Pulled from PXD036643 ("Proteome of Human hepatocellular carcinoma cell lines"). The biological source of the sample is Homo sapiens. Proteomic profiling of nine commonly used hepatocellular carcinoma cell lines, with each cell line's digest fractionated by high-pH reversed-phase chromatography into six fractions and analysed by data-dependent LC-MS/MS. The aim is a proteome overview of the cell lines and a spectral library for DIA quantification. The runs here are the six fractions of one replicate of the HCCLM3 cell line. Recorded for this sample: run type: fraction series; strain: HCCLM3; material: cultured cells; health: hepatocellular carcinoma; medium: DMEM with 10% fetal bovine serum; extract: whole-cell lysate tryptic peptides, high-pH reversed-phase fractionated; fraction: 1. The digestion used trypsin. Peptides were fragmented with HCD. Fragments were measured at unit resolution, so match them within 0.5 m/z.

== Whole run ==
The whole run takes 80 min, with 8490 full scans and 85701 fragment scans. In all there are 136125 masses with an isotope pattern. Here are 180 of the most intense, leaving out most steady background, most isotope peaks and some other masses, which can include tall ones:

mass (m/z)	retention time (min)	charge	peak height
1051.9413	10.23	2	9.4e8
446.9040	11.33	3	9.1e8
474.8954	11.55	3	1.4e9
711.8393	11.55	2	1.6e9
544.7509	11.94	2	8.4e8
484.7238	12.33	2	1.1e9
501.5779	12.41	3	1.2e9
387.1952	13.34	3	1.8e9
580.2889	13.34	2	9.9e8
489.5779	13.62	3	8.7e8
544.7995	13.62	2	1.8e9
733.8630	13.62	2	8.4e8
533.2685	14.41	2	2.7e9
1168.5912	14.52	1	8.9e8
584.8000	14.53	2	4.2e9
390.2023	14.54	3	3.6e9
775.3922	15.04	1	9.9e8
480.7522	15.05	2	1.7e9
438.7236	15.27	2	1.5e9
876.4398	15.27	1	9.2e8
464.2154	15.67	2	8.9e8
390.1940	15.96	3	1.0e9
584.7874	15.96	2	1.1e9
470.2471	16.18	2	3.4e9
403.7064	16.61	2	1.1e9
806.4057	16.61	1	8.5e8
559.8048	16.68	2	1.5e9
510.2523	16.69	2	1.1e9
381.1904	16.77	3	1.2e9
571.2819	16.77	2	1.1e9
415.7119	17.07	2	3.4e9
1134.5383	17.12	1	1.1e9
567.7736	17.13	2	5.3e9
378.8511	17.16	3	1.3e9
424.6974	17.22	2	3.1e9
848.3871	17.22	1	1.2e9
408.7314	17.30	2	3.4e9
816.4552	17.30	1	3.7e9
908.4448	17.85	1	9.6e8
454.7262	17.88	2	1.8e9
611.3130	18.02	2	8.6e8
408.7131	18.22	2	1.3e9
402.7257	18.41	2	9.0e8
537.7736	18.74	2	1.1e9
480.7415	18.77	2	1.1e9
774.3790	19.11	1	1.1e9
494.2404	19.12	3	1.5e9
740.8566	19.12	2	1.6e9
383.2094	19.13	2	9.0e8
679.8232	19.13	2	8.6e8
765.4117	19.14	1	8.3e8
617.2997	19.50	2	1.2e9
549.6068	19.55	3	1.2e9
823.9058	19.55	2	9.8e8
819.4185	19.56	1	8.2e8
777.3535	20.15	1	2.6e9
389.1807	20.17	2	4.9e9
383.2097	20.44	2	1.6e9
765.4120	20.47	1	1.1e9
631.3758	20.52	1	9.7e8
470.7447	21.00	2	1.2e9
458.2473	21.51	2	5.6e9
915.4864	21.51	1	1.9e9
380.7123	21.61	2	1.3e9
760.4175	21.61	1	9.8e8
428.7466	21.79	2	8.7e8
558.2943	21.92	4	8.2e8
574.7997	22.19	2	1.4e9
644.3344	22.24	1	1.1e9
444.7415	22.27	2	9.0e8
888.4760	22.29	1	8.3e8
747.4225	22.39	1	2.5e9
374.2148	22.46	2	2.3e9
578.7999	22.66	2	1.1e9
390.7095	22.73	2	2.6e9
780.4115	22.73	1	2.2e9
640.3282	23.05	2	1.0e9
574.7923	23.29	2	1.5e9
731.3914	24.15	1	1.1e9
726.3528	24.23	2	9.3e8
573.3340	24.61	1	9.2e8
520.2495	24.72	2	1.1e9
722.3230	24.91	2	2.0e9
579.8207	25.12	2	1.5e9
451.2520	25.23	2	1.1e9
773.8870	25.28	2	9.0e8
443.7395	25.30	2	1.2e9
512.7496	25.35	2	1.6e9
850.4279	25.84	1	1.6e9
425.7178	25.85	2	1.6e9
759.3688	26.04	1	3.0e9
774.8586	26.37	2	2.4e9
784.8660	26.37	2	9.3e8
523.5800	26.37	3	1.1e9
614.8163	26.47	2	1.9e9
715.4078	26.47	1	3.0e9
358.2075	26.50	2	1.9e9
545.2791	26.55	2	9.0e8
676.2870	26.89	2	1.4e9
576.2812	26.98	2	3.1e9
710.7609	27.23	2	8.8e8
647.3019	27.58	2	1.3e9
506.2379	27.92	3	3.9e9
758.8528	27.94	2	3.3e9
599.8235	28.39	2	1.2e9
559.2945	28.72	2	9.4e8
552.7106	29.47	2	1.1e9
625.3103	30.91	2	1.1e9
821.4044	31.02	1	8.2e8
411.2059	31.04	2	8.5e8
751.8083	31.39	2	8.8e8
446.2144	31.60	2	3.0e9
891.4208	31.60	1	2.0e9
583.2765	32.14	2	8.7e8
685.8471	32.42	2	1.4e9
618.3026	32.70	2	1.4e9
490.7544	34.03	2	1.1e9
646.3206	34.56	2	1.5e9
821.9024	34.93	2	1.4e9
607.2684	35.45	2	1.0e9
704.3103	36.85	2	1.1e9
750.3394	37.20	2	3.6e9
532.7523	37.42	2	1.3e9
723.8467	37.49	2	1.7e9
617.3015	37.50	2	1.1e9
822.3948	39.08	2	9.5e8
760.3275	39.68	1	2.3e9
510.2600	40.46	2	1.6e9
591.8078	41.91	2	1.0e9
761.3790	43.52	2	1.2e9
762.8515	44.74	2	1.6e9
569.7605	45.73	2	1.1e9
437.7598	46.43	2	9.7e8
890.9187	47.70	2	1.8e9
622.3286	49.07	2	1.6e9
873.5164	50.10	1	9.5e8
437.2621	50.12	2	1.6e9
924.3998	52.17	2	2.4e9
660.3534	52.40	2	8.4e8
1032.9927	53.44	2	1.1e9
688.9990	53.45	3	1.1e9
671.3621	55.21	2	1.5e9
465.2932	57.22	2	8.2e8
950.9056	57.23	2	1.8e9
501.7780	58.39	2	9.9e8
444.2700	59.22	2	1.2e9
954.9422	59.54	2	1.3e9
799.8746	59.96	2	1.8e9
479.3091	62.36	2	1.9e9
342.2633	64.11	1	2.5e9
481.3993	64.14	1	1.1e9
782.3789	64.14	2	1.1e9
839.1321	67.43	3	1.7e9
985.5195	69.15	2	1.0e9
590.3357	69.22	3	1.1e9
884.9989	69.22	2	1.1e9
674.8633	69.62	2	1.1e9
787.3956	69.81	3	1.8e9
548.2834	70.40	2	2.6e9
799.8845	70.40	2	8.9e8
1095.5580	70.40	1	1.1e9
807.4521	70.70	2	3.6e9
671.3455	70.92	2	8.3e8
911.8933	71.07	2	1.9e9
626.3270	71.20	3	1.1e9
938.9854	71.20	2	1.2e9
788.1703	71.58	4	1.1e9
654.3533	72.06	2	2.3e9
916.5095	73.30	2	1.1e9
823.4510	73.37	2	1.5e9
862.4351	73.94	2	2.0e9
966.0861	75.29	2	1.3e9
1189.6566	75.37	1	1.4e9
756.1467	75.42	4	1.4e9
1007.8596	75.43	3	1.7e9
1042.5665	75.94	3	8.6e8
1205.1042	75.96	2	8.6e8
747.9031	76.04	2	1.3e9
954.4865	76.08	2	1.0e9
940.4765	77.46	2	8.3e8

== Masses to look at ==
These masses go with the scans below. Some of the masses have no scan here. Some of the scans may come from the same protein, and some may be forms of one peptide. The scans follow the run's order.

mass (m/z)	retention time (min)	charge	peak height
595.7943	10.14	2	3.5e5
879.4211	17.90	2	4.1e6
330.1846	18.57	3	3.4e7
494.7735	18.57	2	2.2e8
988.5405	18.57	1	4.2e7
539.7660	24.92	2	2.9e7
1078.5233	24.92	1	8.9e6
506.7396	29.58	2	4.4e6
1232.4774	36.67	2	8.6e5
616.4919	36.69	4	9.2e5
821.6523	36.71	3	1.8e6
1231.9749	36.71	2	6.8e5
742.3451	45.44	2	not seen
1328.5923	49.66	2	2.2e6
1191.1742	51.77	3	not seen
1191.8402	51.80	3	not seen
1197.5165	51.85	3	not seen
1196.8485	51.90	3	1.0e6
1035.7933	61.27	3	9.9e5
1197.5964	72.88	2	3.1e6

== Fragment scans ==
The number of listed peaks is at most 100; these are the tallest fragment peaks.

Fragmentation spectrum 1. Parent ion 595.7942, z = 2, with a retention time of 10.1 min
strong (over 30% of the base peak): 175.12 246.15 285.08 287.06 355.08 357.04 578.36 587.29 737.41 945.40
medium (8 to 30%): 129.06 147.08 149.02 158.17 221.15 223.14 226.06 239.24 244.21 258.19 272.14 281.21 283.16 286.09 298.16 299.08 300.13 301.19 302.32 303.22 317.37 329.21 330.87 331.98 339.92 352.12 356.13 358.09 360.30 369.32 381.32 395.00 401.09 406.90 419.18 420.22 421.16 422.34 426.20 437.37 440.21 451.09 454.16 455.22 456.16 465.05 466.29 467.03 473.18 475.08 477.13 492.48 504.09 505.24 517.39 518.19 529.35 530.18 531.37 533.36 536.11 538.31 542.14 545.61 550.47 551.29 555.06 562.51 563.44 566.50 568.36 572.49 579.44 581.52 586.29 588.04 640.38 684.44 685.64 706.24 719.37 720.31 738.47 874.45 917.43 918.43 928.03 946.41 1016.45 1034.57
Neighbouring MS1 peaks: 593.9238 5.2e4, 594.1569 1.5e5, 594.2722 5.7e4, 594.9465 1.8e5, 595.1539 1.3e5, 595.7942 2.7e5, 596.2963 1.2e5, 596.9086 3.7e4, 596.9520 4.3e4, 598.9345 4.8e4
Top hit: RC(+57.02)HPPAPEAR, high, 99%
Protein: DNA-binding protein REPIN1 (REPIN1, Q9BWE0)
Peak assignments: 246.15 (y2); 737.41 (y7); 945.40 (b8); 175.12 (y1); 454.16 (b3); 129.06 (a1); 300.13 (b2-NH3); 426.20 (a3); 946.41 (b8 iso1); 738.47 (y7 iso1); 299.08 (b2-H2O); 874.45 (y8); 551.29 (b4); 1016.45 (b9); 719.37 (b6); 640.38 (y6); 1034.57 (y9); 369.32 (y7++)

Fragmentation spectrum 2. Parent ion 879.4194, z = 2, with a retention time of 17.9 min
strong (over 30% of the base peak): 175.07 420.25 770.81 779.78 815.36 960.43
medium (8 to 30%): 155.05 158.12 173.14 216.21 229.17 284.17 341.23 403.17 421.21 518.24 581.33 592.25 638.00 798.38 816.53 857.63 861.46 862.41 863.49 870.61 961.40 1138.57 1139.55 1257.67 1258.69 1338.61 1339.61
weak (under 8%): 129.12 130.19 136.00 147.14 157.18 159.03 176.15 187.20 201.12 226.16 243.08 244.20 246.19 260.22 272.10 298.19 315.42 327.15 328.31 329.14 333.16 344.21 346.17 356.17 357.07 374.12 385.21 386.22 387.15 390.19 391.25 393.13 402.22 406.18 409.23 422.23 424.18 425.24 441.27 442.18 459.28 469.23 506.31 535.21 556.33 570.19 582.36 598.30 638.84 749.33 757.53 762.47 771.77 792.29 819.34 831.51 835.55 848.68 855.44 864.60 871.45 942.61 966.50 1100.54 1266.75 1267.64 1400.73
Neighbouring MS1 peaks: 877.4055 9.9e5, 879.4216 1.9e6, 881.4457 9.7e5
Top hit: AEPGEGTRPATVGDSSAR, high, 99%
Protein: Death-inducer obliterator 1 (DIDO1, Q9BTC0)
Peak assignments: 779.78 (y16++); 420.25 (y4); 960.43 (y10); 175.07 (y1); 638.00 (y13++); 961.40 (y10 iso1); 1338.61 (b14); 1339.61 (b14 iso1); 1138.57 (a12); 421.21 (y4 iso1); 158.12 (y1-NH3); 870.61 (prec-H2O++); 173.14 (a2); 229.17 (y2-NH3); 798.38 (b8); 592.25 (y6); 518.24 (y5-NH3); 1257.67 (y13-NH3); 403.17 (y4-NH3); 1258.69 (y13-NH3 iso1); 402.22 (y4-H2O); 333.16 (y3); 201.12 (b2); 298.19 (b3); 535.21 (y5); 966.50 (b10); 327.15 (a4); 246.19 (y2); 792.29 (y8); 157.18 (y1-H2O)

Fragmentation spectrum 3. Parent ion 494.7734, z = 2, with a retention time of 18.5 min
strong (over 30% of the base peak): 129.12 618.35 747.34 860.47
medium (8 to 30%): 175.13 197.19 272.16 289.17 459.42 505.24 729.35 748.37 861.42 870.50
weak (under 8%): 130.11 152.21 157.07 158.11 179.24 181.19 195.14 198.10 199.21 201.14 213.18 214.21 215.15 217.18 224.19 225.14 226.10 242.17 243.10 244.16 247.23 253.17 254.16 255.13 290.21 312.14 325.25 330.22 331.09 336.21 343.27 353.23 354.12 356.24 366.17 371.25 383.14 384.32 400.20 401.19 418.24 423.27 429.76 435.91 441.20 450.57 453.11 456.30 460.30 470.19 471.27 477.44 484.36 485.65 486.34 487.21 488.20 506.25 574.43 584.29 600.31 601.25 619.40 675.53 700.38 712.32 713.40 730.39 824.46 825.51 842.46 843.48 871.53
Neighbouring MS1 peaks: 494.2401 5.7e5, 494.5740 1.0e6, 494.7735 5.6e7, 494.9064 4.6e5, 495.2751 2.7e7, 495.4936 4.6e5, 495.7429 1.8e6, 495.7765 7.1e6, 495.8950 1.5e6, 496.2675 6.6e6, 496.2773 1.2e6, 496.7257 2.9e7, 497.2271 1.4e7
Top hit: KLELSENR, high, 99%
Protein: Acidic leucine-rich nuclear phosphoprotein 32 family member B (ANP32B, Q92688)
Peak assignments: 747.34 (y6); 860.47 (y7); 618.35 (y5); 289.17 (y2); 505.24 (y4); 861.42 (y7 iso1); 748.37 (y6 iso1); 729.35 (y6-H2O); 175.13 (y1); 272.16 (y2-NH3); 224.19 (b2-H2O); 242.17 (b2); 619.40 (y5 iso1); 353.23 (b3-H2O); 843.48 (y7-NH3); 488.20 (y4-NH3); 214.21 (a2); 371.25 (b3); 418.24 (y3); 158.11 (y1-NH3); 601.25 (y5-NH3); 842.46 (y7-H2O); 401.19 (y3-NH3); 506.25 (y4 iso1); 600.31 (y5-H2O)

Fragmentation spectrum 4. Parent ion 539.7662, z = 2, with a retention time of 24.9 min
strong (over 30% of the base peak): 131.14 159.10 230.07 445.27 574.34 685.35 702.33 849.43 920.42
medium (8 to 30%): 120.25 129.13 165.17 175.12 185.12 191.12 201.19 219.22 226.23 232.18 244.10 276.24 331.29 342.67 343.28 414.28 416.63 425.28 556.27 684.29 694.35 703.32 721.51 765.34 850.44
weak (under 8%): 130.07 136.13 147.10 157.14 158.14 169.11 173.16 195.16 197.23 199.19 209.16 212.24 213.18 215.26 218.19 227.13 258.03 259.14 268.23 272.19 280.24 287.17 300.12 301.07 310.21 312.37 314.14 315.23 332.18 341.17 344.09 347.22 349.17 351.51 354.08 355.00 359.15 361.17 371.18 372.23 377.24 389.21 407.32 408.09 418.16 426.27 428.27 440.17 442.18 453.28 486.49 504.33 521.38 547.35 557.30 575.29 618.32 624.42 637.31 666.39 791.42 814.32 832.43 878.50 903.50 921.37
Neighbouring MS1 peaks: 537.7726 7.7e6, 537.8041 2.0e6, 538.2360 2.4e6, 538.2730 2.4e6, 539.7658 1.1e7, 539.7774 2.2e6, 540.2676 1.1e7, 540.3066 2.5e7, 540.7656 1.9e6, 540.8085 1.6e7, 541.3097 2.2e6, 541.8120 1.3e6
Top hit: SAAFQENVGR, high, 99%
Protein: Tubulin-specific chaperone D (TBCD, Q9BTW9)
Peak assignments: 702.33 (y6); 159.10 (b2); 574.34 (y5); 849.43 (y7); 920.42 (y8); 131.14 (a2); 230.07 (b3); 445.27 (y4); 685.35 (y6-NH3); 232.18 (y2); 175.12 (y1); 342.67 (y6-H2O++); 331.29 (y3); 703.32 (y6 iso1); 684.29 (y6-H2O); 850.44 (y7 iso1); 425.28 (y7++); 556.27 (y5-H2O); 359.15 (b4-H2O); 575.29 (y5 iso1); 428.27 (y4-NH3); 349.17 (a4); 377.24 (b4); 158.14 (y1-NH3); 921.37 (y8 iso1); 832.43 (y7-NH3); 157.14 (y1-H2O)

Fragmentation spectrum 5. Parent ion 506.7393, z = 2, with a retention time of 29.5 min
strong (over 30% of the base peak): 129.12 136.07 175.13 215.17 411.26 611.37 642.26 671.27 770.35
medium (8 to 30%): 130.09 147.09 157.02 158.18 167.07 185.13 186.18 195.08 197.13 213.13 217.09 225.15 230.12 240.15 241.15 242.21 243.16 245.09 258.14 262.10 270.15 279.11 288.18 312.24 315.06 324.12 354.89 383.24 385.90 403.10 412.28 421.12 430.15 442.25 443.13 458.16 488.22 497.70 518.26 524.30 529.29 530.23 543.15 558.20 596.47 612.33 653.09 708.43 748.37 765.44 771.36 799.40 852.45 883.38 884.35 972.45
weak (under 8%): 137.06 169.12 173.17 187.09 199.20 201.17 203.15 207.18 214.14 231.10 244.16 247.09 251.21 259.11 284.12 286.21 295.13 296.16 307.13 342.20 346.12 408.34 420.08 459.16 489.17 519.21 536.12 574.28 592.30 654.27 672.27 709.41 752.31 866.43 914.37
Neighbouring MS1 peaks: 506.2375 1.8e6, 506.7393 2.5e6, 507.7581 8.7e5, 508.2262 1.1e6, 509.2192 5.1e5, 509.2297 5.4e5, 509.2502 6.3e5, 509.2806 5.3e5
Top hit: ELVLDNC(+57.02)K with a sodium ion in place of a proton (+21.982 Da); the site is not settled, fairly high, 90%
Protein: Acidic leucine-rich nuclear phosphoprotein 32 family member B (ANP32B, Q92688)
Peak assignments: 770.35 (y6); 215.17 (a2); 671.27 (y5); 129.12 (y1-H2O); 243.16 (b2); 558.20 (y4); 497.70 (prec-H2O++); 442.25 (y7++); 421.12 (y3); 147.09 (y1); 883.38 (y7); 771.36 (y6 iso1); 225.15 (b2-H2O); 385.90 (y6++); 324.12 (b3-H2O); 884.35 (y7 iso1); 403.10 (y3-H2O); 752.31 (y6-H2O); 307.13 (y2); 574.28 (b5-H2O); 342.20 (b3); 592.30 (b5); 672.27 (y5 iso1)

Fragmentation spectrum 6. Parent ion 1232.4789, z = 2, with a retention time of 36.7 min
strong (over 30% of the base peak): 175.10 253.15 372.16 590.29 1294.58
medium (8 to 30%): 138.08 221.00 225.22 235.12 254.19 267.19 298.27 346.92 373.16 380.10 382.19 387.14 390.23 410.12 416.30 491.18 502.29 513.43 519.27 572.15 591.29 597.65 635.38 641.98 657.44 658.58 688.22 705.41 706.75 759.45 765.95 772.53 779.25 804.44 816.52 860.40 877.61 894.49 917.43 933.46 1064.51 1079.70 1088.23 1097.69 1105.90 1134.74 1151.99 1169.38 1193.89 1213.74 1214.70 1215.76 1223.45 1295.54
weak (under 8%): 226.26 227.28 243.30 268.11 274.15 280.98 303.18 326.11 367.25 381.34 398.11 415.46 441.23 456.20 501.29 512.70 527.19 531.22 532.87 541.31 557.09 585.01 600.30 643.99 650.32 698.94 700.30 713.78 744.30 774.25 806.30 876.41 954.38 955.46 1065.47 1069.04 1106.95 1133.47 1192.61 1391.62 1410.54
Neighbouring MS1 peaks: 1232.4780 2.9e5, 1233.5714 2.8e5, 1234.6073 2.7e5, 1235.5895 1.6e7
Top hit: HDHEMEDC(+57.02)DTEMEVDSSQLR at M+1, high, 99%
Protein: Ran-binding protein 9 (RANBP9, Q96S59)
Peak assignments: 590.29 (y5); 372.16 (b3-H2O); 253.15 (b2); 175.10 (y1); 1294.58 (y11); 519.27 (b4); 705.41 (y6); 1295.54 (y11 iso1); 1064.51 (y9); 1105.90 (y18++); 804.44 (y7); 933.46 (y8); 491.18 (a4); 591.29 (y5 iso1); 373.16 (b3-H2O iso1); 225.22 (a2); 765.95 (b12++); 235.12 (b2-H2O); 390.23 (b3); 1169.38 (b9); 779.25 (b6); 416.30 (y3); 501.29 (b4-H2O); 1065.47 (y9 iso1); 650.32 (b5); 1391.62 (y12-H2O); 876.41 (b7-H2O)

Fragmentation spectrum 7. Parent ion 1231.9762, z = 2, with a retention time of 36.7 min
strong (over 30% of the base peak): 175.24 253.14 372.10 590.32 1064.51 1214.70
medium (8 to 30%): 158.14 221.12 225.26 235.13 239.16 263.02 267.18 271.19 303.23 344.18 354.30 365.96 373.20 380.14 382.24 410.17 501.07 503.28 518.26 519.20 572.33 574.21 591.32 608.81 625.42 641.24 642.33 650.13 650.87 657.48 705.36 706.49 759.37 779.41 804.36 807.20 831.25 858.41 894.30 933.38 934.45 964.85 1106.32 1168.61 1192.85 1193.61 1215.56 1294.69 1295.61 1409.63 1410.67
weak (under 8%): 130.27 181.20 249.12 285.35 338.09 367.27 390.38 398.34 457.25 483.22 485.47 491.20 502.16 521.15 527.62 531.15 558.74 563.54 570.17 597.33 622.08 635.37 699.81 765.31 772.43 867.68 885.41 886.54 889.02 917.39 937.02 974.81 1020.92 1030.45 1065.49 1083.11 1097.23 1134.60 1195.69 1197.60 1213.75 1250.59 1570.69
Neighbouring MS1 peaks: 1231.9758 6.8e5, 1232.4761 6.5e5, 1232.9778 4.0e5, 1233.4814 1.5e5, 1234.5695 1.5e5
Top hit: HDHEMEDC(+57.02)DTEMEVDSSQLR, high, 99%
Protein: Ran-binding protein 9 (RANBP9, Q96S59)
Peak assignments: 590.32 (y5); 372.10 (b3-H2O); 253.14 (b2); 175.24 (y1); 1064.51 (y9); 1294.69 (y11); 519.20 (b4); 804.36 (y7); 591.32 (y5 iso1); 1295.61 (y11 iso1); 933.38 (y8); 503.28 (y4); 894.30 (b7); 235.13 (b2-H2O); 705.36 (y6); 373.20 (b3-H2O iso1); 572.33 (y5-H2O); 158.14 (y1-NH3); 1409.63 (y12); 650.13 (b5); 779.41 (b6); 934.45 (y8 iso1); 1410.67 (y12 iso1); 271.19 (y2-NH3); 706.49 (y6 iso1); 1065.49 (y9 iso1); 398.34 (y3-H2O); 597.33 (y10++); 491.20 (a4)

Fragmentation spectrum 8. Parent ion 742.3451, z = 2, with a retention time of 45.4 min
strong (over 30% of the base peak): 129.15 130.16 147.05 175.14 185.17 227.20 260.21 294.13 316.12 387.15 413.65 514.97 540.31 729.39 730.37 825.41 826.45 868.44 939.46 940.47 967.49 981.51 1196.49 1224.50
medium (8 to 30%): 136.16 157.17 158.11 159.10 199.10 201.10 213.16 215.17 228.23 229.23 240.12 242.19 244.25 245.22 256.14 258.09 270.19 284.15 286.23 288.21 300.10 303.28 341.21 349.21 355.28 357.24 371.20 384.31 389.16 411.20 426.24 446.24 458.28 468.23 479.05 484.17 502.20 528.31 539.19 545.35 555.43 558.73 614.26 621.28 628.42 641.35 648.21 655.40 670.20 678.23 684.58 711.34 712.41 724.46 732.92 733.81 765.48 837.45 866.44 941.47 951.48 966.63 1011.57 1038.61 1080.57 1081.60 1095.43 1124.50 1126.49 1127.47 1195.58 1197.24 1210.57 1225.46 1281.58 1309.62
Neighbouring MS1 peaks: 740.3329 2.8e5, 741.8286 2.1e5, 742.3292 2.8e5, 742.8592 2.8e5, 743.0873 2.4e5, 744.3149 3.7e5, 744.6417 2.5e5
Top hit: DSAGDSDVVVQELK + a sodium ion in place of a proton (+21.982 Da) (site open), fairly high, 90%
Protein: Acetyl-coenzyme A synthetase 2-like, mitochondrial (ACSS1, Q9NUB1)
Peak assignments: 175.14 (a2); 129.15 (y1-H2O); 1224.50 (b12); 147.05 (y1); 967.49 (b10); 260.21 (y2); 868.44 (b9); 185.17 (b2-H2O); 670.20 (b7); 1210.57 (y11); 1038.61 (y9); 371.20 (y3-H2O); 1281.58 (y12); 242.19 (y2-H2O); 256.14 (b3-H2O); 1095.43 (b11); 1225.46 (b12 iso1); 951.48 (y8); 446.24 (b5); 389.16 (y3); 641.35 (y12++)

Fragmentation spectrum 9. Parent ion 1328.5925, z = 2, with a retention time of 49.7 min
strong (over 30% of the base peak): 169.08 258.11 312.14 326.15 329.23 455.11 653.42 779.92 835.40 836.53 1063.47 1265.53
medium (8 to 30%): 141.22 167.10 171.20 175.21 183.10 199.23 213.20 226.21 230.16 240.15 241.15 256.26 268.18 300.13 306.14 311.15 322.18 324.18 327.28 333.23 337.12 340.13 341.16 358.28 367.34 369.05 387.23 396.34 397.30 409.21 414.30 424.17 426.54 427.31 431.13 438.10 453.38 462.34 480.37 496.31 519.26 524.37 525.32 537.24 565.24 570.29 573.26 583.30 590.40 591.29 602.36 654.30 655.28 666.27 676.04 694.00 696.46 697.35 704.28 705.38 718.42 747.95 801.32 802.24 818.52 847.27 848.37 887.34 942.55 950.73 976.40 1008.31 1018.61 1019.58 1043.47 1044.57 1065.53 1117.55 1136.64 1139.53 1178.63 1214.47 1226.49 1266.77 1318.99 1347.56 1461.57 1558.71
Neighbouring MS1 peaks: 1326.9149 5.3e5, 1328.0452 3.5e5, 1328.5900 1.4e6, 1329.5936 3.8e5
Top hit: QEAIPDLEDSPPVSDSEEQQESAR, high, 98%
Protein: Death-inducer obliterator 1 (DIDO1, Q9BTC0)
Peak assignments: 329.23 (b3); 258.11 (b2); 1063.47 (y9); 1265.53 (y11); 779.92 (y14++); 312.14 (b3-NH3); 424.17 (b4-H2O); 311.15 (b3-H2O); 240.15 (b2-H2O); 847.27 (y7); 1461.57 (y13); 654.30 (b6); 175.21 (y1); 1558.71 (y14); 333.23 (y3); 573.26 (y5-NH3); 1178.63 (y10 or b11-NH3); 848.37 (y7 iso1); 230.16 (a2); 462.34 (y4); 1347.56 (y12-NH3); 718.42 (y6); 590.40 (y5); 976.40 (y8); 414.30 (a4)

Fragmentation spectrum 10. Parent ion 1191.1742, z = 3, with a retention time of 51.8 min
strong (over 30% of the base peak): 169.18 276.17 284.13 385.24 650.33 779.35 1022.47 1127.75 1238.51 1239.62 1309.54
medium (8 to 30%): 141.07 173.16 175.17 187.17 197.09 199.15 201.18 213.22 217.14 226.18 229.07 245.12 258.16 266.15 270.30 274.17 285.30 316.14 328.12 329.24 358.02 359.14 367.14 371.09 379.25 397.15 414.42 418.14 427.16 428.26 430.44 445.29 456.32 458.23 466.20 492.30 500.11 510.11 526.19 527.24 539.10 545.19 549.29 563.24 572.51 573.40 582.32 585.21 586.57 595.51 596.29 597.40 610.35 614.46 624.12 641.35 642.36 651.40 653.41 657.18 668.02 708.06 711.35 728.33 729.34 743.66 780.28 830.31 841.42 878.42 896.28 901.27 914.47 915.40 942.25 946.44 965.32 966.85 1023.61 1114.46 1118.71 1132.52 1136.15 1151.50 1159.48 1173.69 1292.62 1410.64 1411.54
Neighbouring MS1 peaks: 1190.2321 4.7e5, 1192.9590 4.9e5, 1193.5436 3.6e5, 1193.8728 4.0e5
Top hit: SMPVSLEDSGEPTSC(+57.02)PATDAETASEGSVESASETR, fairly high, 90%
Protein: Death-inducer obliterator 1 (DIDO1, Q9BTC0)
Peak assignments: 1022.47 (y10); 1238.51 (y12); 779.35 (y7); 276.17 (y2); 650.33 (y6); 1239.62 (y12 iso1); 1309.54 (y13); 1410.64 (y14); 1023.61 (y10 iso1); 1151.50 (y11); 878.42 (y8); 175.17 (y1); 1411.54 (y14 iso1); 492.30 (y4); 397.15 (b4-H2O); 965.32 (y9); 1114.46 (b11-H2O); 563.24 (y5); 946.44 (b9); 780.28 (y7 iso1); 316.14 (b3); 1132.52 (b11); 258.16 (y2-H2O); 651.40 (y6 iso1); 841.42 (b8-H2O)

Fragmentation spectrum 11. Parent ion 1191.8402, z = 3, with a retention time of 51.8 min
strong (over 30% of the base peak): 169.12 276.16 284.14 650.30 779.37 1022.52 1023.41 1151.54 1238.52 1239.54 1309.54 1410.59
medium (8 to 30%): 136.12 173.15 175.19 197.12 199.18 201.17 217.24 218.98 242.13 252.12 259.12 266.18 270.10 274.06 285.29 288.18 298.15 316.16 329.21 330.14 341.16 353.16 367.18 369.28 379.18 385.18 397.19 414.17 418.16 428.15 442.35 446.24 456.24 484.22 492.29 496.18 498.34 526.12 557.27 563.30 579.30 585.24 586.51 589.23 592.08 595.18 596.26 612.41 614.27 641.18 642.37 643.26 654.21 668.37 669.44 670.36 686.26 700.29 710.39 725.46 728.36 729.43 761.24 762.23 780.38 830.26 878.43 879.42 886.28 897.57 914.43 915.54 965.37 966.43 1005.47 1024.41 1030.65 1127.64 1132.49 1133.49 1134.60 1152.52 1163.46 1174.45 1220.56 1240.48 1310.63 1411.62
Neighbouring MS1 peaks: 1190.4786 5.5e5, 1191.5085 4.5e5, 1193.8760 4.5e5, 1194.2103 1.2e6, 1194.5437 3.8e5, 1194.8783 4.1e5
Top hit: SMPVSLEDSGEPTSC(+57.02)PATDAETASEGSVESASETR at M+2, fairly high, 90%
Protein: Death-inducer obliterator 1 (DIDO1, Q9BTC0)
Peak assignments: 1022.52 (y10); 1238.52 (y12); 650.30 (y6); 779.37 (y7); 1239.54 (y12 iso1); 1151.54 (y11); 1309.54 (y13); 276.16 (y2); 1410.59 (y14); 1023.41 (y10 iso1); 1411.62 (y14 iso1); 492.29 (y4); 878.43 (y8); 780.38 (y7 iso1); 175.19 (y1); 965.37 (y9); 397.19 (b4-H2O); 1152.52 (y11 iso1); 563.30 (y5); 1133.49 (y11-H2O); 1005.47 (y10-NH3); 1310.63 (y13 iso1); 879.42 (y8 iso1); 259.12 (y2-NH3); 316.16 (b3); 1220.56 (y24++ or y12-H2O); 288.18 (a3); 1134.60 (y11-H2O iso1); 966.43 (y9 iso1); 484.22 (b5-H2O); 298.15 (b3-H2O); 1132.49 (b11)

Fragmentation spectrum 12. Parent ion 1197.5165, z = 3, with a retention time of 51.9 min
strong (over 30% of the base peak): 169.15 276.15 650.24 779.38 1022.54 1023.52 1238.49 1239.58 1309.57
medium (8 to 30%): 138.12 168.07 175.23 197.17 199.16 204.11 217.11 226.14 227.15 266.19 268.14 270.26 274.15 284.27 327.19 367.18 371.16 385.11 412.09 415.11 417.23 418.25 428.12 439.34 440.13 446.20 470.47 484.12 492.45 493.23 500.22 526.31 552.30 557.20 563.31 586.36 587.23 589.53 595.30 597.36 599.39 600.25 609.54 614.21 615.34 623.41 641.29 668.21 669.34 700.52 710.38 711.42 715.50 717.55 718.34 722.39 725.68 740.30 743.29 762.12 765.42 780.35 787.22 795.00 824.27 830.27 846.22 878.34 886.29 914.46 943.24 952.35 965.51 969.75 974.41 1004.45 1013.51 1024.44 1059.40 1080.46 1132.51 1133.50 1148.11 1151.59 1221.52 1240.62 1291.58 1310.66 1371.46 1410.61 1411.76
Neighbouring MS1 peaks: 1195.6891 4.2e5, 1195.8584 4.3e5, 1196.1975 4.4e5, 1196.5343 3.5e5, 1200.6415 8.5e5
Top hit: SM(+15.99)PVSLEDSGEPTSC(+57.02)PATDAETASEGSVESASETR at M+3, medium, 70% / SMPVSLEDSGEP(+15.99)TSC(+57.02)PATDAETASEGSVESASETR at M+3, very low, 10% / SMPVSLEDSGEPTSC(+57.02)P(+15.99)ATDAETASEGSVESASETR at M+3, very low, 10%
Protein: Death-inducer obliterator 1 (DIDO1, Q9BTC0)
Peak assignments, assuming the first: 1022.54 (y10); 1238.49 (y12); 650.24 (y6); 1023.52 (y10 iso1); 779.38 (y7); 1239.58 (y12 iso1); 276.15 (y2); 1309.57 (y13); 878.34 (y8); 965.51 (y9); 1133.50 (y11-H2O); 1151.59 (y11); 1410.61 (y14); 1411.76 (y14 iso1); 175.23 (y1); 1310.66 (y13 iso1); 217.11 (b2-H2O); 780.35 (y7 iso1); 500.22 (b5-H2O); 1291.58 (y13-H2O); 1221.52 (y12-NH3); 1004.45 (y10-H2O); 563.31 (y5)

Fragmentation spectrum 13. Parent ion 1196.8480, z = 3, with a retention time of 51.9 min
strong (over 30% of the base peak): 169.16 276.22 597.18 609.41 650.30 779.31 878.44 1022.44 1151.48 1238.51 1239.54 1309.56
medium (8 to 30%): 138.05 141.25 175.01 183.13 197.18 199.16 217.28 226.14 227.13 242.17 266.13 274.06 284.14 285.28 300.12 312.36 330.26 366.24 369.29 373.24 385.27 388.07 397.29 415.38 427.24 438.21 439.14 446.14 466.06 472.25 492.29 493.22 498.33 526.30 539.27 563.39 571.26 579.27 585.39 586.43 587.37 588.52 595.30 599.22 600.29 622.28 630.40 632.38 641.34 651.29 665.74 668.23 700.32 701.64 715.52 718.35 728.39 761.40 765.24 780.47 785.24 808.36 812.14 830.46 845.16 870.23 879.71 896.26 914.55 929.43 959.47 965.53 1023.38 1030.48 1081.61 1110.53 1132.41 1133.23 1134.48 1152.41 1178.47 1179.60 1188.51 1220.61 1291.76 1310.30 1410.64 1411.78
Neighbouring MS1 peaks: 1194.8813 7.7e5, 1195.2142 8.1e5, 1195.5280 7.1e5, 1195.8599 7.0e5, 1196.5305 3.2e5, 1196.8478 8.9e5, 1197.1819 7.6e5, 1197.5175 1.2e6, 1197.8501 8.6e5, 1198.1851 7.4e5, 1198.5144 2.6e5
Top hit: SMPVSLEDSGEPTSC(+57.02)P(+15.99)ATDAETASEGSVESASETR at M+1, low, 45% / SMPVSLEDSGEP(+15.99)TSC(+57.02)PATDAETASEGSVESASETR at M+1, very low, 25% / SM(+15.99)PVSLEDSGEPTSC(+57.02)PATDAETASEGSVESASETR at M+1, very low, 20%
Protein: Death-inducer obliterator 1 (DIDO1, Q9BTC0)
Peak assignments, assuming the first: 1022.44 (y10); 1238.51 (y12); 1309.56 (y13); 276.22 (y2); 779.31 (y7); 878.44 (y8); 650.30 (y6); 1239.54 (y12 iso1); 1151.48 (y11); 1023.38 (y10 iso1); 1410.64 (y14); 175.01 (y1); 492.29 (y4); 1152.41 (y11 iso1); 563.39 (y5); 965.53 (y9); 1411.78 (y14 iso1); 1132.41 (b11); 780.47 (y7 iso1); 1134.48 (y11-NH3)

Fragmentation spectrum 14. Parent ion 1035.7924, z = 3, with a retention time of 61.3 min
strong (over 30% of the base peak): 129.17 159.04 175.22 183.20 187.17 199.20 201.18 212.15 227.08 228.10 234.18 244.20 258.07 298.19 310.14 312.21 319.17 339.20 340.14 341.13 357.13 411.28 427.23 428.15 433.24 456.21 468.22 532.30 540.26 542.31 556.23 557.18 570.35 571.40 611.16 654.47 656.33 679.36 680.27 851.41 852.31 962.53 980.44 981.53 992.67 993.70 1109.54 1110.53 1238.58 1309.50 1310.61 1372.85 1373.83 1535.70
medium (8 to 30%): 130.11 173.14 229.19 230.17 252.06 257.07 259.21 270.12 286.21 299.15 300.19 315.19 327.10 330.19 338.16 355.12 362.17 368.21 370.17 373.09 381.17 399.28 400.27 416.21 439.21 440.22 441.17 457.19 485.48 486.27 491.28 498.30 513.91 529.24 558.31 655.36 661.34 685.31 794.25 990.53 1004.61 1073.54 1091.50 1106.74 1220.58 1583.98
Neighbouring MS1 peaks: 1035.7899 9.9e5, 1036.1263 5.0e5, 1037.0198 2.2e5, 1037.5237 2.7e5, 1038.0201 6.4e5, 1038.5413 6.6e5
Top hit: AEVQEVVWGEGAGAGEPEAEEEGDFVNSGR at M+1, high, 99%
Protein: Solute carrier family 12 member 9 (SLC12A9, Q9BXP2)
Peak assignments: 679.36 (y6); 201.18 (b2); 851.41 (y8); 980.44 (y9); 433.24 (y4); 656.33 (b6); 159.04 (W immonium); 1238.58 (y11); 1309.50 (y12); 1310.61 (y12 iso1); 557.18 (b5); 680.27 (y6 iso1); 340.14 (y6++); 1109.54 (y10); 175.22 (y1); 319.17 (y3); 852.31 (y8 iso1); 1535.70 (y14); 532.30 (y5); 981.53 (y9 iso1); 540.26 (b5-NH3); 300.19 (b3); 1220.58 (y11-H2O); 416.21 (y4-NH3); 558.31 (b5 iso1); 794.25 (y7); 661.34 (y6-H2O); 1073.54 (y22-H2O++); 529.24 (a5); 1091.50 (y10-H2O); 173.14 (a2)

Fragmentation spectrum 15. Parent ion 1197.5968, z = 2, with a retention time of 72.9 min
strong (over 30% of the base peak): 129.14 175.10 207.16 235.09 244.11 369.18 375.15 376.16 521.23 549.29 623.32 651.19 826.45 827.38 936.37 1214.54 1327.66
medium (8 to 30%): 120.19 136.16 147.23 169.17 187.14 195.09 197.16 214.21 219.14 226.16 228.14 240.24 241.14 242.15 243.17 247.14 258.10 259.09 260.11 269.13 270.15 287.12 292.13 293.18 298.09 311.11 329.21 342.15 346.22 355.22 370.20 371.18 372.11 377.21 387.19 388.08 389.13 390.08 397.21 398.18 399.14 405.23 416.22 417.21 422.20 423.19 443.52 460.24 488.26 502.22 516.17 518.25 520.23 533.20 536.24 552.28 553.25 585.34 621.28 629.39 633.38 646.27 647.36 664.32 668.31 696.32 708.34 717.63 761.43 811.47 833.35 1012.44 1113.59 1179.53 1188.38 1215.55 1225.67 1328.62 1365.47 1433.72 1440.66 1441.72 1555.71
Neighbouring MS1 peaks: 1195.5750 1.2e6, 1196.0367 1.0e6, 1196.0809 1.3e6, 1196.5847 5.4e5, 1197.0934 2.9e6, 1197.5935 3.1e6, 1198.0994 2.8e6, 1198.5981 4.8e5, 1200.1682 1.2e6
Top hit: QGTFPHGIDILTTADYFAVGNR at M+1, high, 99%
Protein: Tubulin-specific chaperone D (TBCD, Q9BTW9)
Peak assignments: 826.45 (y7); 827.38 (y7 iso1); 1214.54 (y11); 1327.66 (y12); 651.19 (b6-NH3); 175.10 (y1); 936.37 (b9-NH3); 668.31 (b6); 1440.66 (y13); 346.22 (y3); 1328.62 (y12 iso1); 136.16 (Y immonium); 708.34 (b7-NH3); 270.15 (b3-NH3); 287.12 (b3); 1113.59 (y10); 1441.72 (y13 iso1); 1188.38 (prec-H2O++); 1215.55 (y11 iso1); 269.13 (b3-H2O); 416.22 (b4-H2O); 1012.44 (y9); 120.19 (F immonium); 516.17 (y5); 1179.53 (b11); 664.32 (y12++); 1555.71 (y14)

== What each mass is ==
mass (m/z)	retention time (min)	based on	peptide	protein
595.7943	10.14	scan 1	RC(+57.02)HPPAPEAR	REPIN1
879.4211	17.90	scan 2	AEPGEGTRPATVGDSSAR	DIDO1
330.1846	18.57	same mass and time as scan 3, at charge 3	KLELSENR	ANP32B
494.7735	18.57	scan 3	KLELSENR	ANP32B
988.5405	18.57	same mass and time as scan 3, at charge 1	KLELSENR	ANP32B
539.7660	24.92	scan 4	SAAFQENVGR	TBCD
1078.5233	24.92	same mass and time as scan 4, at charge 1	SAAFQENVGR	TBCD
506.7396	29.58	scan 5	ELVLDNC(+57.02)K, carrying a sodium ion in place of a proton (+21.982 Da) at an undetermined site	ANP32B
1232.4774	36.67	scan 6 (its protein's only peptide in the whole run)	HDHEMEDC(+57.02)DTEMEVDSSQLR at M+1	RANBP9 (rests on one peptide)
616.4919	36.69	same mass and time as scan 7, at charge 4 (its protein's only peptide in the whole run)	HDHEMEDC(+57.02)DTEMEVDSSQLR	RANBP9 (rests on one peptide)
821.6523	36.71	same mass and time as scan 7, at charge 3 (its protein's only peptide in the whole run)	HDHEMEDC(+57.02)DTEMEVDSSQLR	RANBP9 (rests on one peptide)
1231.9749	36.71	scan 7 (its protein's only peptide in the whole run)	HDHEMEDC(+57.02)DTEMEVDSSQLR	RANBP9 (rests on one peptide)
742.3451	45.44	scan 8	DSAGDSDVVVQELK plus a sodium ion in place of a proton (+21.982 Da), site not determined	ACSS1
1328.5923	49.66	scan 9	QEAIPDLEDSPPVSDSEEQQESAR	DIDO1
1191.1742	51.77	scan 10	SMPVSLEDSGEPTSC(+57.02)PATDAETASEGSVESASETR	DIDO1
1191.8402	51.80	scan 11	SMPVSLEDSGEPTSC(+57.02)PATDAETASEGSVESASETR at M+2	DIDO1
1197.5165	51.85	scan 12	SM(+15.99)PVSLEDSGEPTSC(+57.02)PATDAETASEGSVESASETR at M+3 (site uncertain)	DIDO1
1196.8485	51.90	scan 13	SMPVSLEDSGEPTSC(+57.02)P(+15.99)ATDAETASEGSVESASETR at M+1 (site uncertain)	DIDO1
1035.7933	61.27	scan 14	AEVQEVVWGEGAGAGEPEAEEEGDFVNSGR at M+1	SLC12A9
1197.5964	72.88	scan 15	QGTFPHGIDILTTADYFAVGNR at M+1	TBCD

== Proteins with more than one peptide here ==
- Scans 2, 9, 10, 11, 12 and 13: 3 peptides of Death-inducer obliterator 1 (DIDO1, Q9BTC0). These scans cover residues 88-122, 796-819 and 1636-1653 of its 2240 residues.
- Scans 3 and 5: 2 peptides of Acidic leucine-rich nuclear phosphoprotein 32 family member B (ANP32B, Q92688). These scans cover residues 21-28 and 68-75 of its 251 residues.
- Scans 4 and 15: 2 peptides of Tubulin-specific chaperone D (TBCD, Q9BTW9). These scans cover residues 511-542 of its 1192 residues.